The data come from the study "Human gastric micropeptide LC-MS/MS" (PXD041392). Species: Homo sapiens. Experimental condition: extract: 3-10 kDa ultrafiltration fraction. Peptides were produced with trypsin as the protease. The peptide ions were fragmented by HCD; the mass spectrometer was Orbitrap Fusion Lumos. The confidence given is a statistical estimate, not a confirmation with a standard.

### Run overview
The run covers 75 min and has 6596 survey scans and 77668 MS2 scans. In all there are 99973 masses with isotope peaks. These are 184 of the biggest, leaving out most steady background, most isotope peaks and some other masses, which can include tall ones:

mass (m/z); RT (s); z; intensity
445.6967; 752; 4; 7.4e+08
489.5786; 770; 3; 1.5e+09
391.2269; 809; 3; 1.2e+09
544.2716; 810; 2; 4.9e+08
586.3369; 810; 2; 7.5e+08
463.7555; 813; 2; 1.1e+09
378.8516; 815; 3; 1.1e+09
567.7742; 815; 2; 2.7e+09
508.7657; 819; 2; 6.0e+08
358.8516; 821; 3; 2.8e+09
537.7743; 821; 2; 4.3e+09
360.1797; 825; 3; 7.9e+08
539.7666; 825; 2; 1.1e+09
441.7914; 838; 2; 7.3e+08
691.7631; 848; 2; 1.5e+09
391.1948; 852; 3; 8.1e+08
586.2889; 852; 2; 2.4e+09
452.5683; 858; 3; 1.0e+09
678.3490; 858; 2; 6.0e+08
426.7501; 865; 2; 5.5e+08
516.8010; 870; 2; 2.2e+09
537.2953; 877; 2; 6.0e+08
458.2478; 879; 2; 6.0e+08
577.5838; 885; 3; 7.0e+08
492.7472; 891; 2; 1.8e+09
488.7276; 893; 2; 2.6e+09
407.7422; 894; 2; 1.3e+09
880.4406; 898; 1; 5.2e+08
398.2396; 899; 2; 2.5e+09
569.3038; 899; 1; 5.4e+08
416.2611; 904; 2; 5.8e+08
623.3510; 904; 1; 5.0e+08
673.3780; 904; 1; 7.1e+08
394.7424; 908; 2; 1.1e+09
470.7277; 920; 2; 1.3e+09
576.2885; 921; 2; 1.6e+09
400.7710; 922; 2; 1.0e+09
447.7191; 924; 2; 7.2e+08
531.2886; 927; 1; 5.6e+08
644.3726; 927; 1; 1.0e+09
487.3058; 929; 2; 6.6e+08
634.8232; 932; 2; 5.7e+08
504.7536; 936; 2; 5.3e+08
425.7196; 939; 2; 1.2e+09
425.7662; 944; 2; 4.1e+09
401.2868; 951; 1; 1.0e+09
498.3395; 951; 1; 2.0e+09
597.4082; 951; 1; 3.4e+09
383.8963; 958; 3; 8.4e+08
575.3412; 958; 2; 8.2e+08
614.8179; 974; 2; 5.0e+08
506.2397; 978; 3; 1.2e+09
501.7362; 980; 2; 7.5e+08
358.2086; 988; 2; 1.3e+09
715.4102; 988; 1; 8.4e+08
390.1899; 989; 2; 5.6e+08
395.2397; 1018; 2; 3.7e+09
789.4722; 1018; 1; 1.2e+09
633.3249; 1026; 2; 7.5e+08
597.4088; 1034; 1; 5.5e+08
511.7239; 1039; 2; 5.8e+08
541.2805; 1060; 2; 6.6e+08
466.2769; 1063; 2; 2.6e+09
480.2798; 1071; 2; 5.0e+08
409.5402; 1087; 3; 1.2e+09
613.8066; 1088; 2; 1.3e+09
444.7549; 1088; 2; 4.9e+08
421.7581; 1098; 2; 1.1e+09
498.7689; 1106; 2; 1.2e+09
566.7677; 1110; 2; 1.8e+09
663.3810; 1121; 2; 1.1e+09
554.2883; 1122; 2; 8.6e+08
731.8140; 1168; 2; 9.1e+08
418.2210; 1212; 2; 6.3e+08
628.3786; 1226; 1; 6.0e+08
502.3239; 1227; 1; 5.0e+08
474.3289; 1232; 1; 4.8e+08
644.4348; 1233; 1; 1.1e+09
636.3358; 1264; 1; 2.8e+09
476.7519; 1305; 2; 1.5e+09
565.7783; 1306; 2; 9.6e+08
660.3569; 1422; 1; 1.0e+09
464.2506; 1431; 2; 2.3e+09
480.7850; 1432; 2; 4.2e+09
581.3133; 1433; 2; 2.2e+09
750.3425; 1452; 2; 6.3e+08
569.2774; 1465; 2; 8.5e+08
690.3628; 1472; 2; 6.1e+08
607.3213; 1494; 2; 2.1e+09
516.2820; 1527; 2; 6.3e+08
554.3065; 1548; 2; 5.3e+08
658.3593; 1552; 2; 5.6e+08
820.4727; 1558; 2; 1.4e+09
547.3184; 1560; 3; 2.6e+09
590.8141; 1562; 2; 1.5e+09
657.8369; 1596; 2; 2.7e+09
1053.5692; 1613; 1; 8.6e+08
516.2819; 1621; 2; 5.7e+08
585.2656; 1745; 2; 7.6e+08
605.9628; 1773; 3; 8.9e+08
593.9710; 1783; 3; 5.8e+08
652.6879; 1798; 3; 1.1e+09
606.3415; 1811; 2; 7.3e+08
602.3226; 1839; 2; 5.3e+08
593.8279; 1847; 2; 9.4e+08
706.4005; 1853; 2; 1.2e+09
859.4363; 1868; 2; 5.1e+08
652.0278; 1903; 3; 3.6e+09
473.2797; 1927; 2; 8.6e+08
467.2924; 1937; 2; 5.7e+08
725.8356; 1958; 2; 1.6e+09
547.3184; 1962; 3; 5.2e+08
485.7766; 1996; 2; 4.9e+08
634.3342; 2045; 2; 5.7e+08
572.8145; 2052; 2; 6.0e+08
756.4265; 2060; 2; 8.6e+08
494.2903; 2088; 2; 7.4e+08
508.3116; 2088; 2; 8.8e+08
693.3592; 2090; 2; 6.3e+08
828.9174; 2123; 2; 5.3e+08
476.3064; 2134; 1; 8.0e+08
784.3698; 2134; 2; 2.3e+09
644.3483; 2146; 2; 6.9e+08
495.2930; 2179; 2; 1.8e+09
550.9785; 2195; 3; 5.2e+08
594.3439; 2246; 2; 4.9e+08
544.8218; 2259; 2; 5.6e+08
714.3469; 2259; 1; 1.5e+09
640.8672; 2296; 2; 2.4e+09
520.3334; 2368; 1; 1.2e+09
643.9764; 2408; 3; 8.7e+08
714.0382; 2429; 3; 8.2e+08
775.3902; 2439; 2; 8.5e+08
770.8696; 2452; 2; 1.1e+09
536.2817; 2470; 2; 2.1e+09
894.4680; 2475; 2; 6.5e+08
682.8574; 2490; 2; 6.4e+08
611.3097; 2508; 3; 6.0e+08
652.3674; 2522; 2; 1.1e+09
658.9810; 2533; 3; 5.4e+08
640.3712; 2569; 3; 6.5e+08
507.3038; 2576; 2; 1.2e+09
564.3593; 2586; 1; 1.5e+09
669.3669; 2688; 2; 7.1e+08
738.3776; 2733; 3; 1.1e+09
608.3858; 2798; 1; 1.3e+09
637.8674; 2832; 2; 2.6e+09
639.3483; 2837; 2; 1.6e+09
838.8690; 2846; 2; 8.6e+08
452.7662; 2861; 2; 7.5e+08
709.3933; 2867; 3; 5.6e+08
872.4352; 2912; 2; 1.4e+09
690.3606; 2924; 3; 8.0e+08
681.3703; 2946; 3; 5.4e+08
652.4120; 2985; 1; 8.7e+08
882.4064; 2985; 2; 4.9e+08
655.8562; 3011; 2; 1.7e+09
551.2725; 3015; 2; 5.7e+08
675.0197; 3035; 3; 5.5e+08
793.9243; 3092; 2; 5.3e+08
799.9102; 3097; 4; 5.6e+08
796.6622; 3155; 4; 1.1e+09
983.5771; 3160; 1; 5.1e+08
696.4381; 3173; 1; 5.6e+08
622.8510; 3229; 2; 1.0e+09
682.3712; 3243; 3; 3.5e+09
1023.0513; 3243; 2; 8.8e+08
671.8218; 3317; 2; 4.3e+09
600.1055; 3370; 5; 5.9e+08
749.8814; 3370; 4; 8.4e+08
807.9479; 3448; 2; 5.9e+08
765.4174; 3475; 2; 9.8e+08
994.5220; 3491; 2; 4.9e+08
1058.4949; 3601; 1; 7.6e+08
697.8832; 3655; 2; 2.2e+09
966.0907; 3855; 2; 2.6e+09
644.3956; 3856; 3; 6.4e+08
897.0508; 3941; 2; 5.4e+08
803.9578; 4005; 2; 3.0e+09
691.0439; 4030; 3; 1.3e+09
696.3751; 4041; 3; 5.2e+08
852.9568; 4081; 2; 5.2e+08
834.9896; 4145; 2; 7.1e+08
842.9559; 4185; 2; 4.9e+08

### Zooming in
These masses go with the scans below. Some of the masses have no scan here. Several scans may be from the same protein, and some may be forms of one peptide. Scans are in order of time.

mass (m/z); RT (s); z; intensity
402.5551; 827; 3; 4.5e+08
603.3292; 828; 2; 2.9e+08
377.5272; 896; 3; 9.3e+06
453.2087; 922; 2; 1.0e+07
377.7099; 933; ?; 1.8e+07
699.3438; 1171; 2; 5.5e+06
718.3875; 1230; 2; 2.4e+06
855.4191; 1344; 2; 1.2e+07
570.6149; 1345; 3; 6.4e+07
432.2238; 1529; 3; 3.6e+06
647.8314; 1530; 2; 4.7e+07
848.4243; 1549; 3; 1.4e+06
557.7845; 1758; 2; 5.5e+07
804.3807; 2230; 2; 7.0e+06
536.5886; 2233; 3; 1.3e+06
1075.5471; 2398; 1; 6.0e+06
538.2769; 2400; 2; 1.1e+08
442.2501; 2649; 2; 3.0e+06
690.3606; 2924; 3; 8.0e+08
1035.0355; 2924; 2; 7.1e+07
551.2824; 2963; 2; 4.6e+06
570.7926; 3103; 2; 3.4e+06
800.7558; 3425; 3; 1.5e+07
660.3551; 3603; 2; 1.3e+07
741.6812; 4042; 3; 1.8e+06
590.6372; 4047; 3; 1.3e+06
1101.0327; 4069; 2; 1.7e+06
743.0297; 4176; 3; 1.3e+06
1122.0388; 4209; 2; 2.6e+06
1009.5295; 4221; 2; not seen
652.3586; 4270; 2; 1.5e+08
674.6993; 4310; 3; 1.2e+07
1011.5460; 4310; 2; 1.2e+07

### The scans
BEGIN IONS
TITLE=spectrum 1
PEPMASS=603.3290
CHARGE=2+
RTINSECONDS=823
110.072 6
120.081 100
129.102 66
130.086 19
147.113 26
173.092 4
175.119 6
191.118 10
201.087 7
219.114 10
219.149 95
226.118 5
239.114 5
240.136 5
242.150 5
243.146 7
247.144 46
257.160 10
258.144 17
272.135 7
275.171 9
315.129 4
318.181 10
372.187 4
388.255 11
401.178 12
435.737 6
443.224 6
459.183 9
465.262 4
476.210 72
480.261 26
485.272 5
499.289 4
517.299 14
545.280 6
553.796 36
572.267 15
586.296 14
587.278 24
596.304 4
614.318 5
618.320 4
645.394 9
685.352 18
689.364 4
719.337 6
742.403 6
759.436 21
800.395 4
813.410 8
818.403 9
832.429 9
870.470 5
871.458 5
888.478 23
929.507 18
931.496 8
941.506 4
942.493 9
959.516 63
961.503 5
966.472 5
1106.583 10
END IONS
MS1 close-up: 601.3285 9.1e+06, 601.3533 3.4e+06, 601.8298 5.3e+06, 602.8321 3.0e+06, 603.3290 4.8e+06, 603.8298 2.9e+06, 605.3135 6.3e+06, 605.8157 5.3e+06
Ion assignments: y1 +K (147.11), y2 +Q (275.17), y3 +I (388.26), y4 +E (517.30), y5 +K (645.39), y6 +N (759.44), y7 +E (888.48), y8 +A (959.52), y8²⁺ (480.26), y9 +F (1106.58), y9²⁺ (553.80), b2 +VF (247.14), b3 +A (318.18), b6 +ENK (689.36), b7 +E (818.40), b8 +I (931.50), y1-H2O (129.10), y1-NH3 (130.09), y2-H2O (257.16), y2-NH3 (258.14), y4-H2O (499.29), y6-NH3 (742.40), y7-H2O (870.47), y7-NH3 (871.46), y7-H2O²⁺ (435.74), y8-H2O (941.51), y8-NH3 (942.49), y9-NH3²⁺ (545.28), b7-H2O (800.40), a2 (219.15), internal AE-CO (173.09), internal FA-CO (191.12), internal AE (201.09), internal FA (219.11), internal IQ (242.15), internal NK (243.15), internal AEN (315.13), internal ENK (372.19), internal AENK (443.22), internal NKEI (485.27), imm. F (120.08)
Interpretation: VFAENKEIQK (high, 99%)

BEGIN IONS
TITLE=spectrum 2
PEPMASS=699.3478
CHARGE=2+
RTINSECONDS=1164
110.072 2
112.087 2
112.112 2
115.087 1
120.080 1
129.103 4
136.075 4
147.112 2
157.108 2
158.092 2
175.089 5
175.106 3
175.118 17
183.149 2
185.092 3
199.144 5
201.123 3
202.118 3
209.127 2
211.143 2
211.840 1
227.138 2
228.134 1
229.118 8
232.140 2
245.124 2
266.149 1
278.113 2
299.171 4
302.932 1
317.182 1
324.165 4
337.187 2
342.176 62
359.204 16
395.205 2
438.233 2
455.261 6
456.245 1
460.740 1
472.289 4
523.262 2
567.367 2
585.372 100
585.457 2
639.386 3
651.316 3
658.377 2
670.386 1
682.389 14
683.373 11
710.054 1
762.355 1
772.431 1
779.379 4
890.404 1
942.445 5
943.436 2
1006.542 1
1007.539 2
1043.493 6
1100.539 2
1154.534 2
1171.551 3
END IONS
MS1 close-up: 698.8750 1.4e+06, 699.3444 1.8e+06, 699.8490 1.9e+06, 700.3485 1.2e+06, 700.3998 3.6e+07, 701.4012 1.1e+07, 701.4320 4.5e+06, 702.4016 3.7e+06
Ion assignments: y1 +R (175.12), y2 +G (232.14), y3 +Y (395.21), y4 +Q (523.26), y5 +Q (651.32), y6 +Q (779.38), y7 +Y (942.45), y8 +T (1043.49), y9 +Q (1171.55), b2 +(+26.02)-IS (227.14), b4 +QT (456.25), y1-H2O (157.11), y1-NH3 (158.09), y6-NH3 (762.36), y9-NH3 (1154.53), b2-H2O (209.13), b3-H2O (337.19), b4-H2O (438.23), a1 (112.11), a2 (199.14), imm. R-NH3 (112.09), imm. Y (136.08)
Interpretation: (+26.02)-ISQTYQQQYGR (fairly high, 85%)

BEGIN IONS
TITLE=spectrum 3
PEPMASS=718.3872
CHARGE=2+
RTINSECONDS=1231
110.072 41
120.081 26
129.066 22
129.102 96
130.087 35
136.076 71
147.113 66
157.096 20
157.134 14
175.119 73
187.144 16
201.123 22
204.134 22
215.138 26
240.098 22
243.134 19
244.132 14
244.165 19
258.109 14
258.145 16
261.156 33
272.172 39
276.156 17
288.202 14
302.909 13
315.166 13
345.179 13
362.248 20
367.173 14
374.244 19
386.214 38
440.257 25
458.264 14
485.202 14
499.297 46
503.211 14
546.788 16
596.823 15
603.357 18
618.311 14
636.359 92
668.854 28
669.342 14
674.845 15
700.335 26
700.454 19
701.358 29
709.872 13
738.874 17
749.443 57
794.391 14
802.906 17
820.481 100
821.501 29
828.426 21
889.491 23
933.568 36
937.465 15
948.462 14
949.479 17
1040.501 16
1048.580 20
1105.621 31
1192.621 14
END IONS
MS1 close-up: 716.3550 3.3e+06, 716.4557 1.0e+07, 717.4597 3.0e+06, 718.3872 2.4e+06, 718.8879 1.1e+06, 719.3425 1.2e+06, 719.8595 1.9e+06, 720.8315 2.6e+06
Ion assignments: y1 +R (175.12), y2 +P (272.17), y3 +N (386.21), y4 +I (499.30), y5 +H (636.36), y6 +L (749.44), y7 +A (820.48), y8 +I (933.57), y9 +D (1048.58), y10 +G (1105.62), y11 +S (1192.62), y11²⁺ (596.82), y13²⁺ +GS (668.85), b2 +VG (157.10), b3 +S (244.13), b6 +SGD (503.21), b10 (937.47), b6-H2O (485.20), a2 (129.10), precursor-NH3²⁺ (709.87), imm. H (110.07)
Interpretation: VGSSGDIALHINPR (high, 99%)

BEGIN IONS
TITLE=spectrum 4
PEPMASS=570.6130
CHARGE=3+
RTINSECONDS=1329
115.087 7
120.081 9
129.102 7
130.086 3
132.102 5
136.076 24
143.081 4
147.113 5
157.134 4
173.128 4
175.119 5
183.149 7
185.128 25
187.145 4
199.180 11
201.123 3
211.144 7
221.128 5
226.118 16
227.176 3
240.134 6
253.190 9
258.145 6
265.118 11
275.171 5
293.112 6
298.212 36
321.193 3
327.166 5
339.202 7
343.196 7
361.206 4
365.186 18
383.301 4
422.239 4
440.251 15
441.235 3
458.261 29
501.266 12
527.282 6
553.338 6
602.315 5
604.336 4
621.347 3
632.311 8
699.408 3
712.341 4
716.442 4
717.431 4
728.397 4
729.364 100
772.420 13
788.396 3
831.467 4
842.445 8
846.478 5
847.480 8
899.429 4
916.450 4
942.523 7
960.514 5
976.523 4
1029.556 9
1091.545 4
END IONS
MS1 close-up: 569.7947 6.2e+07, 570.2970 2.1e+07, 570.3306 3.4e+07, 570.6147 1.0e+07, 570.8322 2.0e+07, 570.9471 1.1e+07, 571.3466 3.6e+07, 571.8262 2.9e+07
Ion assignments: y1 +K (147.11), y6 (716.44), y7 +D (831.47), y8 +E (960.51), y9 +M (1091.55), y12²⁺ +FNA (712.34), b2 +AA (143.08), y1-H2O (129.10), y1-NH3 (130.09), y6-NH3 (699.41), a2 (115.09), imm. F (120.08)
Interpretation: AASGFNAMEDAQTLRK (fairly high, 90%)
Looks chimeric with: LAIIPGGGGTQR/2 at m/z 570.33, with y1 (175.12), b2 (185.13), b3 (298.21), y7 (632.31), y8 (729.36), y9 (842.45)

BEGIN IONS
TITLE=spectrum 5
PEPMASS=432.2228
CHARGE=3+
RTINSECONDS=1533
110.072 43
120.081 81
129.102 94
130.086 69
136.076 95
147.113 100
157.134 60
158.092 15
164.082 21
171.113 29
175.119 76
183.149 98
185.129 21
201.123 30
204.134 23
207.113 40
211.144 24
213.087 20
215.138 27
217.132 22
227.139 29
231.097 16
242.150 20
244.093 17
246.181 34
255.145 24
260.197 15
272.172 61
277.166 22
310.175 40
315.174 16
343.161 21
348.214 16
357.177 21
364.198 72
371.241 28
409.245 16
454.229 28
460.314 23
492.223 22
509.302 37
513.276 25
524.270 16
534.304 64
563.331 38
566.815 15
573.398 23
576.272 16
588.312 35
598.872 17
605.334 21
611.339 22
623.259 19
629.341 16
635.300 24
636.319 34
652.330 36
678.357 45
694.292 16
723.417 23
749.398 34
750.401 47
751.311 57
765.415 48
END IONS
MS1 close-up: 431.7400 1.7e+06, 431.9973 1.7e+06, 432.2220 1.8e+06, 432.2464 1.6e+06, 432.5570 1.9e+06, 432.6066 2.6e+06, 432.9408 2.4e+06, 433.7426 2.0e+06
Ion assignments: y1 +R (175.12), y2 +P (272.17), y3 +V (371.24), y4 +Y (534.30), b1 +(+26.02)-H (164.08), b2 +L (277.17), b3 +S (364.20), b5 +PD (576.27), y1-NH3 (158.09), y2-NH3 (255.15), imm. H (110.07), imm. Y (136.08)
Interpretation: (+26.02)-HLSPDGQYVPR (fairly high, 85%)

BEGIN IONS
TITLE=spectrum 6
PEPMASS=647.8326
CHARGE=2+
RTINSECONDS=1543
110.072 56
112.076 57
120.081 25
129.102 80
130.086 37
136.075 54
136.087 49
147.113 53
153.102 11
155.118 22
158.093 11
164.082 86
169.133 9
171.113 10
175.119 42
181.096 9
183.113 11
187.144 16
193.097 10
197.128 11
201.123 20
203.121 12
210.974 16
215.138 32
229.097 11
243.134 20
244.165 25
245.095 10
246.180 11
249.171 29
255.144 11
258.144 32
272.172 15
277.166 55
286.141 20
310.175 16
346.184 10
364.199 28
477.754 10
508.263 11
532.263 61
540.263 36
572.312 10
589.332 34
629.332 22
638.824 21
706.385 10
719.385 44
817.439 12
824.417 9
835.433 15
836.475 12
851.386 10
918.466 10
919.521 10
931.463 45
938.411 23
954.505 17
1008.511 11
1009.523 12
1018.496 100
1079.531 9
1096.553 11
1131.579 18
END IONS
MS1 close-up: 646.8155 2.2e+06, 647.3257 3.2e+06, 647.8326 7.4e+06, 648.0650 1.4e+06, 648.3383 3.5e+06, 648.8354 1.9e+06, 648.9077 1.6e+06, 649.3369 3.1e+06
Same neutral mass as scan 5, in a different charge state and at about the same time. Shared peaks include that scan's b1, b2, b3, y1 and y2.
Ion assignments: y1 +R (175.12), y2 +P (272.17), y6 (719.39), y8 +PD (931.46), y9 +S (1018.50), y10 +L (1131.58), b1 +(+26.02)-H (164.08), b2 +L (277.17), b3 +S (364.20), y1-NH3 (158.09), y2-NH3 (255.14), b3-H2O (346.18), a1 (136.09), a2 (249.17), precursor-H2O²⁺ (638.82), internal VP-CO (169.13), internal LS-H2O (183.11), internal VP (197.13), internal LS (201.12), imm. H (110.07), imm. Y (136.08)
Interpretation: (+26.02)-HLSPDGQYVPR (fairly high, 85%)

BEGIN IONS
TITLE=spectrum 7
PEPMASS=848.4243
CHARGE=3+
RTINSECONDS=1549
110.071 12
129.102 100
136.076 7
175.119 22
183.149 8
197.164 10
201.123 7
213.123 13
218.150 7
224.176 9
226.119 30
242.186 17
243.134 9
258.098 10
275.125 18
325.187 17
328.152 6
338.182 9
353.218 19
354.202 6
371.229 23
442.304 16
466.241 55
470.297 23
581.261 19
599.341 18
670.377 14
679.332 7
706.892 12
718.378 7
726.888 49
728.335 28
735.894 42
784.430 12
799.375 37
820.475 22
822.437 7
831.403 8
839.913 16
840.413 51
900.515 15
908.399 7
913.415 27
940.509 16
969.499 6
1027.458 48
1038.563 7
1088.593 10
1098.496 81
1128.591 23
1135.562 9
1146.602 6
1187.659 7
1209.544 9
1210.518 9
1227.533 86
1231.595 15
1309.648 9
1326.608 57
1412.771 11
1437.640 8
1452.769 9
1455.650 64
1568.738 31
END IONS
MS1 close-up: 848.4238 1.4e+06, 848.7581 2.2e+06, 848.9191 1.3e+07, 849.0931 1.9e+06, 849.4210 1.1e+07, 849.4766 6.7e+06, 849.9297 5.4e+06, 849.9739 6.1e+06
Ion assignments: y2 +AK (218.15), y7 (822.44), b2 +HH (275.13), b6 (679.33), b8 +N(+0.98)N (908.40), y1-H2O (129.10), y2-NH3 (201.12), b3-H2O (328.15), b19-NH3²⁺ (1098.50), imm. H (110.07), imm. Y (136.08)
Interpretation: HHAAYVN(+0.98)NLNVTEEKYQEALAK (low, 40%) / HHAAYVNN(+0.98)LNVTEEKYQEALAK (very low, 35%)

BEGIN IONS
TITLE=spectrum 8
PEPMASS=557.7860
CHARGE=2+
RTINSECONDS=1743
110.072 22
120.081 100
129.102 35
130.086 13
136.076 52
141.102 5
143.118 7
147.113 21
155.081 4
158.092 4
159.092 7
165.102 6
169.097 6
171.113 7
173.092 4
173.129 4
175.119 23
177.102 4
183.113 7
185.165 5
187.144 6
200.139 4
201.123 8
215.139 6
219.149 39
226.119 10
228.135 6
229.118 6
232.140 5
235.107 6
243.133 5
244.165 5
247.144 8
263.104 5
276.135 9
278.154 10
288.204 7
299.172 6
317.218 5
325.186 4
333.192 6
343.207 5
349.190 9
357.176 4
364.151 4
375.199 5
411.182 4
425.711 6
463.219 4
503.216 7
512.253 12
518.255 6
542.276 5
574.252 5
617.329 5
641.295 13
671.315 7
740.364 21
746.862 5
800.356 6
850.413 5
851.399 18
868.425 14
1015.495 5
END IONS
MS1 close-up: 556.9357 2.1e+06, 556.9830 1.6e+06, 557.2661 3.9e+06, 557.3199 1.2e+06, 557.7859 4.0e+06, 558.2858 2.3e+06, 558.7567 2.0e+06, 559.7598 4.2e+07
Ion assignments: y1 +K (147.11), y2 +M (278.15), y3 +A (349.19), y4 +Y (512.25), y5 +E (641.30), y6 +V (740.36), y7 +Q (868.43), y8 +F (1015.50), b2 +VF (247.14), b3 +Q (375.20), y1-H2O (129.10), y1-NH3 (130.09), y7-H2O (850.41), y7-NH3 (851.40), y7-H2O²⁺ (425.71), a2 (219.15), internal QV-CO (200.14), internal VE-CO (201.12), internal QV (228.14), internal VE (229.12), internal YA (235.11), internal FQ (276.14), internal QVE (357.18), internal EYA (364.15), internal VEYA (463.22), imm. F (120.08), imm. Y (136.08)
Interpretation: VFQVEYAMK (high, 99%)

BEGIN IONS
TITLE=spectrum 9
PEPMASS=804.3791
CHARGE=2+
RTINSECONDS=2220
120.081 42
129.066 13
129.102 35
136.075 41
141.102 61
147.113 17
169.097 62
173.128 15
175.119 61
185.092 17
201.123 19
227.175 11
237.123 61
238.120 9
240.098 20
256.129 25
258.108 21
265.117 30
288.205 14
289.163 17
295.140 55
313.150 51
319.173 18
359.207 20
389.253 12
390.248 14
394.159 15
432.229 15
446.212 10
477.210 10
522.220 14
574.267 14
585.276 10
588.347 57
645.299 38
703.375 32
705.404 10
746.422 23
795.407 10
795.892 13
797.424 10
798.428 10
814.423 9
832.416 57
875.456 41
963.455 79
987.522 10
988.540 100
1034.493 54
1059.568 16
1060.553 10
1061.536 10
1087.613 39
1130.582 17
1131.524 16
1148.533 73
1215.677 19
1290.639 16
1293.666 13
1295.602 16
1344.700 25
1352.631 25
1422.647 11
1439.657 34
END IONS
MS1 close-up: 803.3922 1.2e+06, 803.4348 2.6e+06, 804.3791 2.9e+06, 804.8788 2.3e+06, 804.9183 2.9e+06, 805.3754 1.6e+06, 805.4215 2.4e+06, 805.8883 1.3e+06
Ion assignments: y1 +R (175.12), y2 +L (288.21), y3 +T (389.25), y5 +AQ (588.35), y6 +D (703.38), y7 +E (832.42), y8 +M (963.46), y9 +A (1034.49), y10 +N (1148.53), y11 +F (1295.60), y12 +G (1352.63), y13 +S (1439.66), b2 +(+26.02)-AA (169.10), b3 +S (256.13), b4 +G (313.15), b6 +FN (574.27), b7 +A (645.30), b3-H2O (238.12), b4-H2O (295.14), a2 (141.10), imm. F (120.08)
Interpretation: (+26.02)-AASGFNAMEDAQTLR (fairly high, 90%)

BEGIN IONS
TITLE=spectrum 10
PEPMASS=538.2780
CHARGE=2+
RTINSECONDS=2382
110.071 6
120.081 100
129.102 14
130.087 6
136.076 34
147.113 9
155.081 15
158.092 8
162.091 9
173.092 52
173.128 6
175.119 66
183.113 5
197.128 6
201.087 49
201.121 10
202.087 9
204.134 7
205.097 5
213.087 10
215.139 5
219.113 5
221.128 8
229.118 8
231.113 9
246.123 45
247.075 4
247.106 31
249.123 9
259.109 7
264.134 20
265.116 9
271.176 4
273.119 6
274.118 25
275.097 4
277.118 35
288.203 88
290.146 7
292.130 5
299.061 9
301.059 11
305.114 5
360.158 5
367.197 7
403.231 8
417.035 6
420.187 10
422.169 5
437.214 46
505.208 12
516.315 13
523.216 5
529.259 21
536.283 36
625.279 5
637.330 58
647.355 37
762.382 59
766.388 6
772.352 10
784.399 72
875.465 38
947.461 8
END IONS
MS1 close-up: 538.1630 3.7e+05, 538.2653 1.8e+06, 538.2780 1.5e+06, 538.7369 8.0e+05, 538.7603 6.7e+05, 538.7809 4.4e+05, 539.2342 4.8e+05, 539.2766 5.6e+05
Ion assignments: y1 +R (175.12), y2 +I (288.20), y3 +D (403.23), y4 +L (516.32), y5 +M (647.36), y6 +D (762.38), y7 +I (875.47), b2 +AE (201.09), y1-NH3 (158.09), y2-NH3 (271.18), a2 (173.09), internal IDM (360.16)
Interpretation: AEIDMLDIR (high, 99%)

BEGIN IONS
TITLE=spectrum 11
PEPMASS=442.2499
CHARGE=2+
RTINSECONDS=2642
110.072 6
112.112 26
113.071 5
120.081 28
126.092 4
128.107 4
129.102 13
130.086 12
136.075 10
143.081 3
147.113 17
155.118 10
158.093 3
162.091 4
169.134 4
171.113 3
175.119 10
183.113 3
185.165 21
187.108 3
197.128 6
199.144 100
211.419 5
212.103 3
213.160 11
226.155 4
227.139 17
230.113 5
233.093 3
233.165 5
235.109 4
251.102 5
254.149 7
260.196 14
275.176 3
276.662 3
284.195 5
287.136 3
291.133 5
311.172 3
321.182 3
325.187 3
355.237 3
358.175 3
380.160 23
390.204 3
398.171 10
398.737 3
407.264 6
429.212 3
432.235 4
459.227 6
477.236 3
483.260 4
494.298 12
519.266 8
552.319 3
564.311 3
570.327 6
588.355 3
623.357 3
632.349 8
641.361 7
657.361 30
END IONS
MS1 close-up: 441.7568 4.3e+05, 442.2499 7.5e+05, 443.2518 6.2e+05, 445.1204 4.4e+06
Ion assignments: y1 +K (147.11), y2 +I (260.20), y3 +F (407.26), y4 +S (494.30), y5 +Y (657.36), b2 +(+26.02)-SL (227.14), b3 +Y (390.20), b4 +S (477.24), y1-H2O (129.10), y1-NH3 (130.09), b4-H2O (459.23), a2 (199.14), internal YS-H2O (233.09), internal SF (235.11), internal YS (251.10), internal YSF-H2O (380.16), internal YSF (398.17), imm. F (120.08), imm. Y (136.08)
Interpretation: (+26.02)-SLYSFIK (fairly high, 85%)

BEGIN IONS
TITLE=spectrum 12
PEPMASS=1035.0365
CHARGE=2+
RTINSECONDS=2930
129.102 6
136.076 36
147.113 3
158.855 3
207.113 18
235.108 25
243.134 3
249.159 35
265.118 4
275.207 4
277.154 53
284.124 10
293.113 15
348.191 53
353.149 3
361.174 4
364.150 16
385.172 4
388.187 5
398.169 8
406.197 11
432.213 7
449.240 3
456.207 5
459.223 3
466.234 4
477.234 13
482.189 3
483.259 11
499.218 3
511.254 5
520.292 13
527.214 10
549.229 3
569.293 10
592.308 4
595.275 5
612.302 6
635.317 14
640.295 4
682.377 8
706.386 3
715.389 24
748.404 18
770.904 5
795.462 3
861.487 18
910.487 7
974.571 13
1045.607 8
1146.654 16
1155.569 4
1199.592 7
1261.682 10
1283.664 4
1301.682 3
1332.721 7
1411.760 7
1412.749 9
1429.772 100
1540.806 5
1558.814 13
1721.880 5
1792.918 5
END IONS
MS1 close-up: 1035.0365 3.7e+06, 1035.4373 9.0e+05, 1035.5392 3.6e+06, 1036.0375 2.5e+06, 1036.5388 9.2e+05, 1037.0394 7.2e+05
Ion assignments: y1 +K (147.11), y2 +K (275.21), y4 +NM (520.29), y5 +D (635.32), y6 +L (748.40), y7 +L (861.49), y8 +L (974.57), y9 +A (1045.61), y10 +T (1146.65), y11 +D (1261.68), y12 +A (1332.72), y13 +P (1429.77), y13²⁺ (715.39), y14 +E (1558.81), y15 +Y (1721.88), y16 +A (1792.92), b2 +LY (277.15), b3 +A (348.19), b4 +Y (511.25), b5 +E (640.30), y1-H2O (129.10), y13-H2O (1411.76), y13-NH3 (1412.75), y13-H2O²⁺ (706.39), y14-H2O (1540.81), y14-H2O²⁺ (770.90), a2 (249.16), a4 (483.26), a5 (612.30), internal YA-CO (207.11), internal YA (235.11), internal YE-CO (265.12), internal PAD (284.12), internal YE (293.11), internal AYE (364.15), internal PADT (385.17), internal YAY (398.17), internal PADTA (456.21), internal YAYE (527.21), internal PADTAL (569.29), imm. Y (136.08)
Interpretation: LYAYEPADTALLLDNMKK (high, 99%)

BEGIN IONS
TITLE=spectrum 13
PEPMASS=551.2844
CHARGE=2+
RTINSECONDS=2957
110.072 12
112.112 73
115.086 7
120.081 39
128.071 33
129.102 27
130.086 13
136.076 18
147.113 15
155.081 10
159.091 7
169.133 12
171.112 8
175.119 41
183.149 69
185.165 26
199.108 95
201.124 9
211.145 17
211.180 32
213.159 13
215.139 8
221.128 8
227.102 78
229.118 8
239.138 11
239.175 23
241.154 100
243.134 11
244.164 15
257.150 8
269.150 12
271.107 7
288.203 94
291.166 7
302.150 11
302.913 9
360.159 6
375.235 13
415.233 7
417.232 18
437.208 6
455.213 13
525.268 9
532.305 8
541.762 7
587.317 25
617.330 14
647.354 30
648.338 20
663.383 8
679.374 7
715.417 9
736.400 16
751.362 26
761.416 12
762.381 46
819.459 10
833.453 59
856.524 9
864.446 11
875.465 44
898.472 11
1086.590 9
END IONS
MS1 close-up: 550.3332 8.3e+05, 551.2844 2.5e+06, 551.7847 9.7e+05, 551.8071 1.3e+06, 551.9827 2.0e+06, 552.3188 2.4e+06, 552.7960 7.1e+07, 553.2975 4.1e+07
Relative to scan 10, the neutral mass is about 26.01 Da heavier. Shared peaks include that scan's y1, y2, y5, y6 and y7. Moved by the same mass: that scan's b2 to 227.10.
Ion assignments: y1 +R (175.12), y2 +I (288.20), y5 +MLD (647.35), y6 +D (762.38), y7 +I (875.47), b2 +(+26.02)-AE (227.10), b4 +ID (455.21), a2 (199.11), internal IDM (360.16)
Interpretation: (+26.02)-AEIDMLDIR (fairly high, 85%)

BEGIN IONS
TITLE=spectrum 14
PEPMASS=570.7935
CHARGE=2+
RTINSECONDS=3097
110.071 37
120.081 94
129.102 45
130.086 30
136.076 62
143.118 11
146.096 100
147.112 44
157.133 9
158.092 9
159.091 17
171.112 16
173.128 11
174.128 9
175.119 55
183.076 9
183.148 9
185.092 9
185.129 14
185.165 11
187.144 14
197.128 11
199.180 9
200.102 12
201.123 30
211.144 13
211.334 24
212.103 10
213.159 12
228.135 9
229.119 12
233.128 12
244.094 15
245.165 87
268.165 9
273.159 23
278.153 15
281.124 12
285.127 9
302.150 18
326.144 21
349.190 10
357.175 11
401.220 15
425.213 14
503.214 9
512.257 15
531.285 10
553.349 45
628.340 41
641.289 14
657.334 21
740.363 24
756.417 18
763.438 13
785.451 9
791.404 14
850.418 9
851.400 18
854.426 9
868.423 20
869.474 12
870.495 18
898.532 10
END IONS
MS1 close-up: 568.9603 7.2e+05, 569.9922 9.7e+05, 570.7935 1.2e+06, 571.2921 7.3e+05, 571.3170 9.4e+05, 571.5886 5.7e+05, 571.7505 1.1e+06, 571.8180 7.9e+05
Relative to scan 8, the neutral mass is about 26.02 Da heavier. The peaks in common include that scan's y1, y2, y3, y4, y5, y6 and y7. Shifted by that mass: scan 8's b2 to 273.16, b3 to 401.22.
Ion assignments: y1 +K (147.11), y2 +M (278.15), y3 +A (349.19), y4 +Y (512.26), y5 +E (641.29), y6 +V (740.36), y7 +Q (868.42), b2 +(+26.02)-VF (273.16), b3 +Q (401.22), y1-H2O (129.10), y1-NH3 (130.09), y7-H2O (850.42), y7-NH3 (851.40), a2 (245.17), internal QVE (357.18), imm. F (120.08), imm. Y (136.08)
Interpretation: (+26.02)-VFQVEYAMK (fairly high, 85%)

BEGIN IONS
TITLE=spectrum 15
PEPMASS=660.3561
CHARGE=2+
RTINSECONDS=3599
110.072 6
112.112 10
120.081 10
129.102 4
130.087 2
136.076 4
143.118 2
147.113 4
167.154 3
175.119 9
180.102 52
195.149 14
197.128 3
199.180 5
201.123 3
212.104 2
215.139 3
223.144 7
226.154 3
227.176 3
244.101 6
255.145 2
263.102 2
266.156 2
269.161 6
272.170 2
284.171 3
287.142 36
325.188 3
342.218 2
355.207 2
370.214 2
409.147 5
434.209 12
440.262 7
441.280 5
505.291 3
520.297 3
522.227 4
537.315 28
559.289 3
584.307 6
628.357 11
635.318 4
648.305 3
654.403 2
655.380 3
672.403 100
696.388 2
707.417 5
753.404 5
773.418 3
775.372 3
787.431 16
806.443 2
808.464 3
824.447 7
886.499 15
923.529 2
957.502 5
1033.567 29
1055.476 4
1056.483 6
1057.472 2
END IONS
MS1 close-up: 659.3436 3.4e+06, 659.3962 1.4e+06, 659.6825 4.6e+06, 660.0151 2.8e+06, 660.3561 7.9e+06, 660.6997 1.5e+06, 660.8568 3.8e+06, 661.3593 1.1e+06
Ion assignments: y1 +R (175.12), y6 (672.40), y7 +D (787.43), y8 +V (886.50), y9 +F (1033.57), b2 +(+26.02)-IM(+15.99) (287.14), b3 +F (434.21), b5 +VD (648.31), y6-NH3 (655.38), b2-CH4SO (223.14), b3-CH4SO (370.21), b5-CH4SO (584.31), a1 (112.11), precursor-CH4SO²⁺ (628.36), internal LT-H2O (197.13), internal SL (201.12), internal LT (215.14), imm. F (120.08)
Interpretation: (+26.02)-IM(+15.99)FVDPSLTVR (fairly high, 90%)

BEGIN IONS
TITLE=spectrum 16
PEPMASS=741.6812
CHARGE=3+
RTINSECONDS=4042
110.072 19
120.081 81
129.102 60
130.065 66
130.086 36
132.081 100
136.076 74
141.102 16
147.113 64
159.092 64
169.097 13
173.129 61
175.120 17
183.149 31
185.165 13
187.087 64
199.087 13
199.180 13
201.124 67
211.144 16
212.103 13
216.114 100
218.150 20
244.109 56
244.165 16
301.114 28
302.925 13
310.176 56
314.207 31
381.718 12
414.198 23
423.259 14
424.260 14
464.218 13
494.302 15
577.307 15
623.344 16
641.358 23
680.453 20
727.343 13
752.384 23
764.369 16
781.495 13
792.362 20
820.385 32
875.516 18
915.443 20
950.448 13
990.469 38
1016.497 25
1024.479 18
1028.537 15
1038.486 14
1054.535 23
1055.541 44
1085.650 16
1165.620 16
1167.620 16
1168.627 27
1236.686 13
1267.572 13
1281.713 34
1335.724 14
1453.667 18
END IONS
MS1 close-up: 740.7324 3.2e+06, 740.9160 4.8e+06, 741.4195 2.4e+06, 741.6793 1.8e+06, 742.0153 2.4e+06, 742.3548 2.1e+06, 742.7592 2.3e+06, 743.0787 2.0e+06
Ion assignments: y1 +K (147.11), y2 +Y (310.18), y3 +L (423.26), y4 +A (494.30), y5 +E (623.34), y6 +E (752.38), y7 +Y (915.44), y8 +T (1016.50), y16²⁺ (990.47), b2 +GW (244.11), b7 (792.36), y1-H2O (129.10), y1-NH3 (130.09), y12-NH3²⁺ (764.37), b12-H2O (1453.67), a2 (216.11), imm. Y (136.08), imm. W (159.09)
Interpretation: GWGDQLIWTQTYEEALYK with a sodium ion in place of a proton (+21.982 Da) (unlocalised) (fairly high, 90%)

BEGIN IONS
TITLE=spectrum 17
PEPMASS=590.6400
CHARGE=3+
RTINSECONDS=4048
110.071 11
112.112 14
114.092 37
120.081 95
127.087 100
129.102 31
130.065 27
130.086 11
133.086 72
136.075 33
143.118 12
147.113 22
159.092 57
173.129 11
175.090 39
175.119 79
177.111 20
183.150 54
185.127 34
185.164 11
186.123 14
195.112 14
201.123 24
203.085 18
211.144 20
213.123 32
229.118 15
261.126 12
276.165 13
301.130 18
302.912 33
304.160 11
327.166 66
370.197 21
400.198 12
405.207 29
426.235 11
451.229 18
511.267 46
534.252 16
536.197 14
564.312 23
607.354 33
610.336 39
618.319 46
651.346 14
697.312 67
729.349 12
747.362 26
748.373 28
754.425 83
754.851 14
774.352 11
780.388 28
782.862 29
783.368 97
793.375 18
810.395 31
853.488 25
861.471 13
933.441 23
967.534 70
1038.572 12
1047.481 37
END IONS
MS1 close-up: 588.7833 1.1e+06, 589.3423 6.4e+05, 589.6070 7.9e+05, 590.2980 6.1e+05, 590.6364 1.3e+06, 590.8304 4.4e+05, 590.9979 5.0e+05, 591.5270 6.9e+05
Ion assignments: y1 +R (175.12), y2 +E (304.16), y3 +T (405.21), y5 +NV (618.32), y6 +E (747.36), y7 +W (933.44), y8 +N (1047.48), y12²⁺ (780.39), b2 +(+26.02)-AI (211.14), b4 +WN (511.27), b5 +V (610.34), y6-H2O (729.35), a2 (183.15), internal WNV (400.20), imm. W (159.09)
Interpretation: (+26.02)-AIWNVINWENVTER (fairly high, 85%)

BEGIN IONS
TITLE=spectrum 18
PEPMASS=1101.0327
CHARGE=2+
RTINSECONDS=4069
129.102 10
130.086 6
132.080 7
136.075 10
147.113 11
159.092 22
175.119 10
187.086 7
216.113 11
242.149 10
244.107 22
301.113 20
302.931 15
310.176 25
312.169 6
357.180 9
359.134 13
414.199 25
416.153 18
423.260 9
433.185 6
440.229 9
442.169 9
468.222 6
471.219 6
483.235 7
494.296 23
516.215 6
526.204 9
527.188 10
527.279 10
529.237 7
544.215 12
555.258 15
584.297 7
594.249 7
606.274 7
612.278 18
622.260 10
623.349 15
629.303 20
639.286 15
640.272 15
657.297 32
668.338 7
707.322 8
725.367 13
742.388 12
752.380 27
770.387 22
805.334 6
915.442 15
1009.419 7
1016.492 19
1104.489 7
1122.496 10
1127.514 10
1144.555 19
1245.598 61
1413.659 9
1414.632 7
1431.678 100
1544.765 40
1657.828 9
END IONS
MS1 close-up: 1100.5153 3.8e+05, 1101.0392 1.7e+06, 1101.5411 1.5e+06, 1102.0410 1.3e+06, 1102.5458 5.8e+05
Relative to scan 16, this peptide measures about 21.97 Da lighter. Recurring here: that scan's b2, y1, y2, y3, y4, y6, y7 and y8. Shifted by that mass: that scan's b7 to 770.39.
Ion assignments: y1 +K (147.11), y2 +Y (310.18), y3 +L (423.26), y4 +A (494.30), y6 +EE (752.38), y7 +Y (915.44), y8 +T (1016.49), y9 +Q (1144.56), y10 +T (1245.60), y11 +W (1431.68), y12 +I (1544.77), b2 +GW (244.11), b4 +GD (416.15), b5 +Q (544.22), b6 +L (657.30), b7 +I (770.39), y1-H2O (129.10), y1-NH3 (130.09), y9-NH3 (1127.51), y11-H2O (1413.66), b5-H2O (526.20), b5-NH3 (527.19), b6-H2O (639.29), b6-NH3 (640.27), a2 (216.11), a6 (629.30), a7 (742.39), internal QL (242.15), internal GDQ (301.11), internal WGD (359.13), internal GDQL (414.20), imm. Y (136.08), imm. W (159.09)
Interpretation: GWGDQLIWTQTYEEALYK (high, 99%)

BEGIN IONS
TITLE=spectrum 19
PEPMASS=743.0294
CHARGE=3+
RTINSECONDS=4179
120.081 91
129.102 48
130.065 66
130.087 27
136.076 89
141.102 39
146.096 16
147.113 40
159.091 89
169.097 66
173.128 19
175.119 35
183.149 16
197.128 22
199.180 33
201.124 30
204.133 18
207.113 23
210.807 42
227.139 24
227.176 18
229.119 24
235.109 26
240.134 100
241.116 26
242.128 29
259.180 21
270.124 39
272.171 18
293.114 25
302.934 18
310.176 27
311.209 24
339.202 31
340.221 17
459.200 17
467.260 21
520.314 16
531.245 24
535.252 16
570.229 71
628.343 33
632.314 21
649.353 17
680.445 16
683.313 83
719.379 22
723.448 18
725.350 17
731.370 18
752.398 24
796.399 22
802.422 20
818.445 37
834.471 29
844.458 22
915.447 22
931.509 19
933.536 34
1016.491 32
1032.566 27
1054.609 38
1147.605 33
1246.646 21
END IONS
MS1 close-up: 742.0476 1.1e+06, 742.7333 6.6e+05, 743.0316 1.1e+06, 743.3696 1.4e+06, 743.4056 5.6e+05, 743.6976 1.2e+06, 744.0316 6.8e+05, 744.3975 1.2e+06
Ion assignments: y1 +K (147.11), y2 +Y (310.18), y7 (915.45), y8 +T (1016.49), b2 +(+26.02)-GW (270.12), b5 +GDQ (570.23), b6 +L (683.31), b7 +I (796.40), y1-H2O (129.10), y1-NH3 (130.09), a2 (242.13), imm. Y (136.08), imm. W (159.09)
Interpretation: (+26.02)-GWGDQLIWTQTYEEALYK (low, 40%)

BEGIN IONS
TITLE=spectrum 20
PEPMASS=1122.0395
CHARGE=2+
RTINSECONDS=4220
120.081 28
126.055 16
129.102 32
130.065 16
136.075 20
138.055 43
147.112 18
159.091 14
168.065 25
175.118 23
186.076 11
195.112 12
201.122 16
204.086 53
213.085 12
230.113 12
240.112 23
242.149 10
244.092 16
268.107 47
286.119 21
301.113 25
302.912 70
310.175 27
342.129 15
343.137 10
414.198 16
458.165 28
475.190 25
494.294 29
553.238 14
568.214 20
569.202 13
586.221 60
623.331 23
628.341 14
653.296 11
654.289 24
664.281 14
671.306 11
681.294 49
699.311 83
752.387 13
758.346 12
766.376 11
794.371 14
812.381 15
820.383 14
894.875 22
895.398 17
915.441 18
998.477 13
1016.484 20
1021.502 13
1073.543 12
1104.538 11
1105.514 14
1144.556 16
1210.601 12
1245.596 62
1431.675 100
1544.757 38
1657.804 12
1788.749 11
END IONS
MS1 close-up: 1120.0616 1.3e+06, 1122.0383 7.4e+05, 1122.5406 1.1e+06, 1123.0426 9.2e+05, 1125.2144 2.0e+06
Ion assignments: y1 +K (147.11), y2 +Y (310.18), y4 +AL (494.29), y5 +E (623.33), y6 +E (752.39), y7 +Y (915.44), y8 +T (1016.48), y9 +Q (1144.56), y10 +T (1245.60), y11 +W (1431.68), y12 +I (1544.76), b2 +(+42.01)-GW (286.12), b3 +G (343.14), b4 +D (458.17), b5 +Q (586.22), b6 +L (699.31), b7 +I (812.38), b8 +W (998.48), y1-H2O (129.10), b2-H2O (268.11), b5-H2O (568.21), b5-NH3 (569.20), b6-H2O (681.29), b7-H2O (794.37), internal TQ (230.11), internal QL (242.15), internal DQ (244.09), internal GDQ (301.11), internal GDQL (414.20), imm. Y (136.08), imm. W (159.09)
Interpretation: (+42.01)-GWGDQLIWTQTYEEALYK (low, 50%)

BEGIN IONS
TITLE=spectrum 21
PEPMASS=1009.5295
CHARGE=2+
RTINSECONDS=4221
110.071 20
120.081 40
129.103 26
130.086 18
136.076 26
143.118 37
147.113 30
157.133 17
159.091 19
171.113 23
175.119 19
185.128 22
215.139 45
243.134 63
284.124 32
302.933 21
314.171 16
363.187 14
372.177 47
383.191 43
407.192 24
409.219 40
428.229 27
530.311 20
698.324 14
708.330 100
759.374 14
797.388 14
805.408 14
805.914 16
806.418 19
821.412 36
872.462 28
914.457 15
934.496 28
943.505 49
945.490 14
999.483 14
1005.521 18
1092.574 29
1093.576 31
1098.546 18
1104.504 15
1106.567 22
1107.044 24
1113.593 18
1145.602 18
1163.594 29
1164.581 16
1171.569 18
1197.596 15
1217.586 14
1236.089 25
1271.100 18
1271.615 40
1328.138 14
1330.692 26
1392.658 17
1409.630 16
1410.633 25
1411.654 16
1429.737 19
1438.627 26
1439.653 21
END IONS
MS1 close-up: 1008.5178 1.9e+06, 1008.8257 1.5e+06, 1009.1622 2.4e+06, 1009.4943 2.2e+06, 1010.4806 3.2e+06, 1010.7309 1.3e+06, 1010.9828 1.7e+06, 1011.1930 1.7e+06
Ion assignments: y1 +K (147.11), y3 +TD (363.19), y9 (1104.50), y10 +L (1217.59), y11 +L (1330.69), y12 +V (1429.74), b2 +LA (185.13), b3 +E (314.17), y1-H2O (129.10), y1-NH3 (130.09), a2 (157.13), imm. F (120.08), imm. Y (136.08)
Interpretation: LAEQFVLLNLVYETTDK plus a sodium ion in place of a proton (+21.982 Da), site not determined (medium, 70%)

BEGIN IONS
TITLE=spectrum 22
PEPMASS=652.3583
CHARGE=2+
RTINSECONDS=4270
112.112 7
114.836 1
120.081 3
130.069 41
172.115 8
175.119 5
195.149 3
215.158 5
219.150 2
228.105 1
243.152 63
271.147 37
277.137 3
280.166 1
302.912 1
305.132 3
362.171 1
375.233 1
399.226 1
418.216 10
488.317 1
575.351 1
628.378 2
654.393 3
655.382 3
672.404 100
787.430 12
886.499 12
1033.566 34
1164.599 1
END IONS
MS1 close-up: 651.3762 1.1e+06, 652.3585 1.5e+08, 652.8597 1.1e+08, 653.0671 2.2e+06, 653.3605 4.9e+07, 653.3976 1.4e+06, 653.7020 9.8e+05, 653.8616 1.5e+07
Compared with scan 15, this peptide measures about 16.00 Da lighter. The peaks in common include scan 15's y1, y6, y7, y8 and y9. Moved by the same mass: that scan's b2 to 271.15, b3 to 418.22.
Ion assignments: y1 +R (175.12), y3 +TV (375.23), y4 +L (488.32), y5 +S (575.35), y6 +P (672.40), y7 +D (787.43), y8 +V (886.50), y9 +F (1033.57), y10 +M (1164.60), b2 +(+26.02)-IM (271.15), b3 +F (418.22), y6-H2O (654.39), y6-NH3 (655.38), a1 (112.11), a2 (243.15), internal FVD (362.17), internal PSLT (399.23), imm. F (120.08)
Interpretation: (+26.02)-IMFVDPSLTVR (fairly high, 85%)

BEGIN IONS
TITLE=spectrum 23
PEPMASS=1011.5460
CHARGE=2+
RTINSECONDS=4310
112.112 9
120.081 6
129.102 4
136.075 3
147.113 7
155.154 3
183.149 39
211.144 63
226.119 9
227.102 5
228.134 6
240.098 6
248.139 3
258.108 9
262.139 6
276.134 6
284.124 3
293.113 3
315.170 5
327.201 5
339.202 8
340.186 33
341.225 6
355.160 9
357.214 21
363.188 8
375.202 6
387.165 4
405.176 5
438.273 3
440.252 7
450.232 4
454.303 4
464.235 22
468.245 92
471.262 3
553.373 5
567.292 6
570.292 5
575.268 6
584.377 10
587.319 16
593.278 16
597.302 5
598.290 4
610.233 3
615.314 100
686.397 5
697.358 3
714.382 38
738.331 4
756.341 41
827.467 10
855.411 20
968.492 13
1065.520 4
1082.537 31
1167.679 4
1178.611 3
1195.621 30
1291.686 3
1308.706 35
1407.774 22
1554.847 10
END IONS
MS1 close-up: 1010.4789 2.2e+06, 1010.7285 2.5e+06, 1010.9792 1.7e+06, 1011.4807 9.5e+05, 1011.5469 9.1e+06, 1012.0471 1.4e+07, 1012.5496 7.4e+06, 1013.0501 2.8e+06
Ion assignments: y1 +K (147.11), y2 +D (262.14), y3 +T (363.19), y4 +T (464.24), y5 +E (593.28), y6 +Y (756.34), y7 +V (855.41), y8 +L (968.49), y9 +N (1082.54), y10 +L (1195.62), y11 +L (1308.71), y12 +V (1407.77), y13 +F (1554.85), b2 +(+26.02)-LA (211.14), b3 +E (340.19), b4 +Q (468.25), b5 +F (615.31), b6 +V (714.38), b7 +L (827.47), b10 +LNL (1167.68), y1-H2O (129.10), y5-H2O (575.27), y6-H2O (738.33), y9-NH3 (1065.52), y11-NH3 (1291.69), b4-H2O (450.23), b5-H2O (597.30), b5-NH3 (598.29), b6-NH3 (697.36), a1 (112.11), a2 (183.15), a4 (440.25), a5 (587.32), internal LN (228.13), internal EQ-H2O (240.10), internal QF-CO (248.14), internal EQ (258.11), internal QF (276.13), internal YE (293.11), internal NLV (327.20), internal QFV (375.20), internal EQF-H2O (387.17), internal EQF (405.18), internal LLNL (454.30), imm. F (120.08), imm. Y (136.08)
Interpretation: (+26.02)-LAEQFVLLNLVYETTDK (fairly high, 85%)

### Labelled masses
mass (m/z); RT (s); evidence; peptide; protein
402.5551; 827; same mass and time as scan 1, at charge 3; VFAENKEIQK; AGR2
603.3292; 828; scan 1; VFAENKEIQK; AGR2
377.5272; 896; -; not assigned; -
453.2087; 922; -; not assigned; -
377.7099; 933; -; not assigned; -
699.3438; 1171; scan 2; (+26.02)-ISQTYQQQYGR; ANXA4
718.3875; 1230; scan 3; VGSSGDIALHINPR; LGALS4
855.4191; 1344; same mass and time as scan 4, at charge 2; AASGFNAMEDAQTLRK; ANXA4
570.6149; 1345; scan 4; AASGFNAMEDAQTLRK; ANXA4
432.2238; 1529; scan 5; (+26.02)-HLSPDGQYVPR; AGR2
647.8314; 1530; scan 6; (+26.02)-HLSPDGQYVPR; AGR2
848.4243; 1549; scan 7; HHAAYVN(+0.98)NLNVTEEKYQEALAK (only a guess); SOD2, if the peptide is right
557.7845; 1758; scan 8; VFQVEYAMK; PSMA3
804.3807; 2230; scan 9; (+26.02)-AASGFNAMEDAQTLR; ANXA4
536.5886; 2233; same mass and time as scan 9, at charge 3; (+26.02)-AASGFNAMEDAQTLR; ANXA4
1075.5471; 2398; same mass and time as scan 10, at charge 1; AEIDMLDIR; ANXA4
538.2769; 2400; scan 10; AEIDMLDIR; ANXA4
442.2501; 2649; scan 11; (+26.02)-SLYSFIK; ANXA4
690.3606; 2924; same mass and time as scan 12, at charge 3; LYAYEPADTALLLDNMKK; AGR2
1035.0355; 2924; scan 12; LYAYEPADTALLLDNMKK; AGR2
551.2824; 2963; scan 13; (+26.02)-AEIDMLDIR; ANXA4
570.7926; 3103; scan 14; (+26.02)-VFQVEYAMK; PSMA3
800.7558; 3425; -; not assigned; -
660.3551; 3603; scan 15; (+26.02)-IM(+15.99)FVDPSLTVR; AGR2 (or a close relative)
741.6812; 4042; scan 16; GWGDQLIWTQTYEEALYK + a sodium ion in place of a proton (+21.982 Da) (site open); AGR2
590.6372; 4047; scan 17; (+26.02)-AIWNVINWENVTER; SOD2
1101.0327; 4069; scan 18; GWGDQLIWTQTYEEALYK; AGR2
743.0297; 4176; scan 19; (+26.02)-GWGDQLIWTQTYEEALYK (only a guess); AGR2, if the peptide is right
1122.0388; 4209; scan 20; (+42.01)-GWGDQLIWTQTYEEALYK (only a guess); AGR2, if the peptide is right
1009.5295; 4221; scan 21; LAEQFVLLNLVYETTDK with a sodium ion in place of a proton (+21.982 Da); the site is not settled (uncertain); AGR2, if the peptide is right
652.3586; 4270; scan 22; (+26.02)-IMFVDPSLTVR; AGR2 (or a close relative)
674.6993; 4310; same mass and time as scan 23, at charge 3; (+26.02)-LAEQFVLLNLVYETTDK; AGR2
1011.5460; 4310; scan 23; (+26.02)-LAEQFVLLNLVYETTDK; AGR2

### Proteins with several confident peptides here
- Scans 1, 5, 6, 12, 15, 16, 18, 22 and 23: 6 peptides of Anterior gradient protein 2 homolog (AGR2, O95994). These scans cover residues 47-64, 90-138 and 149-166 of its 175 residues. 1 of the peptides could also come from a close relative. Scans 19, 20 and 21 may belong here too.
- Scans 2, 4, 9, 10, 11 and 13: 5 peptides of Annexin A4 (ANXA4, P09525). These scans cover residues 10-25, 124-134, 276-284 and 294-300 of its 319 residues.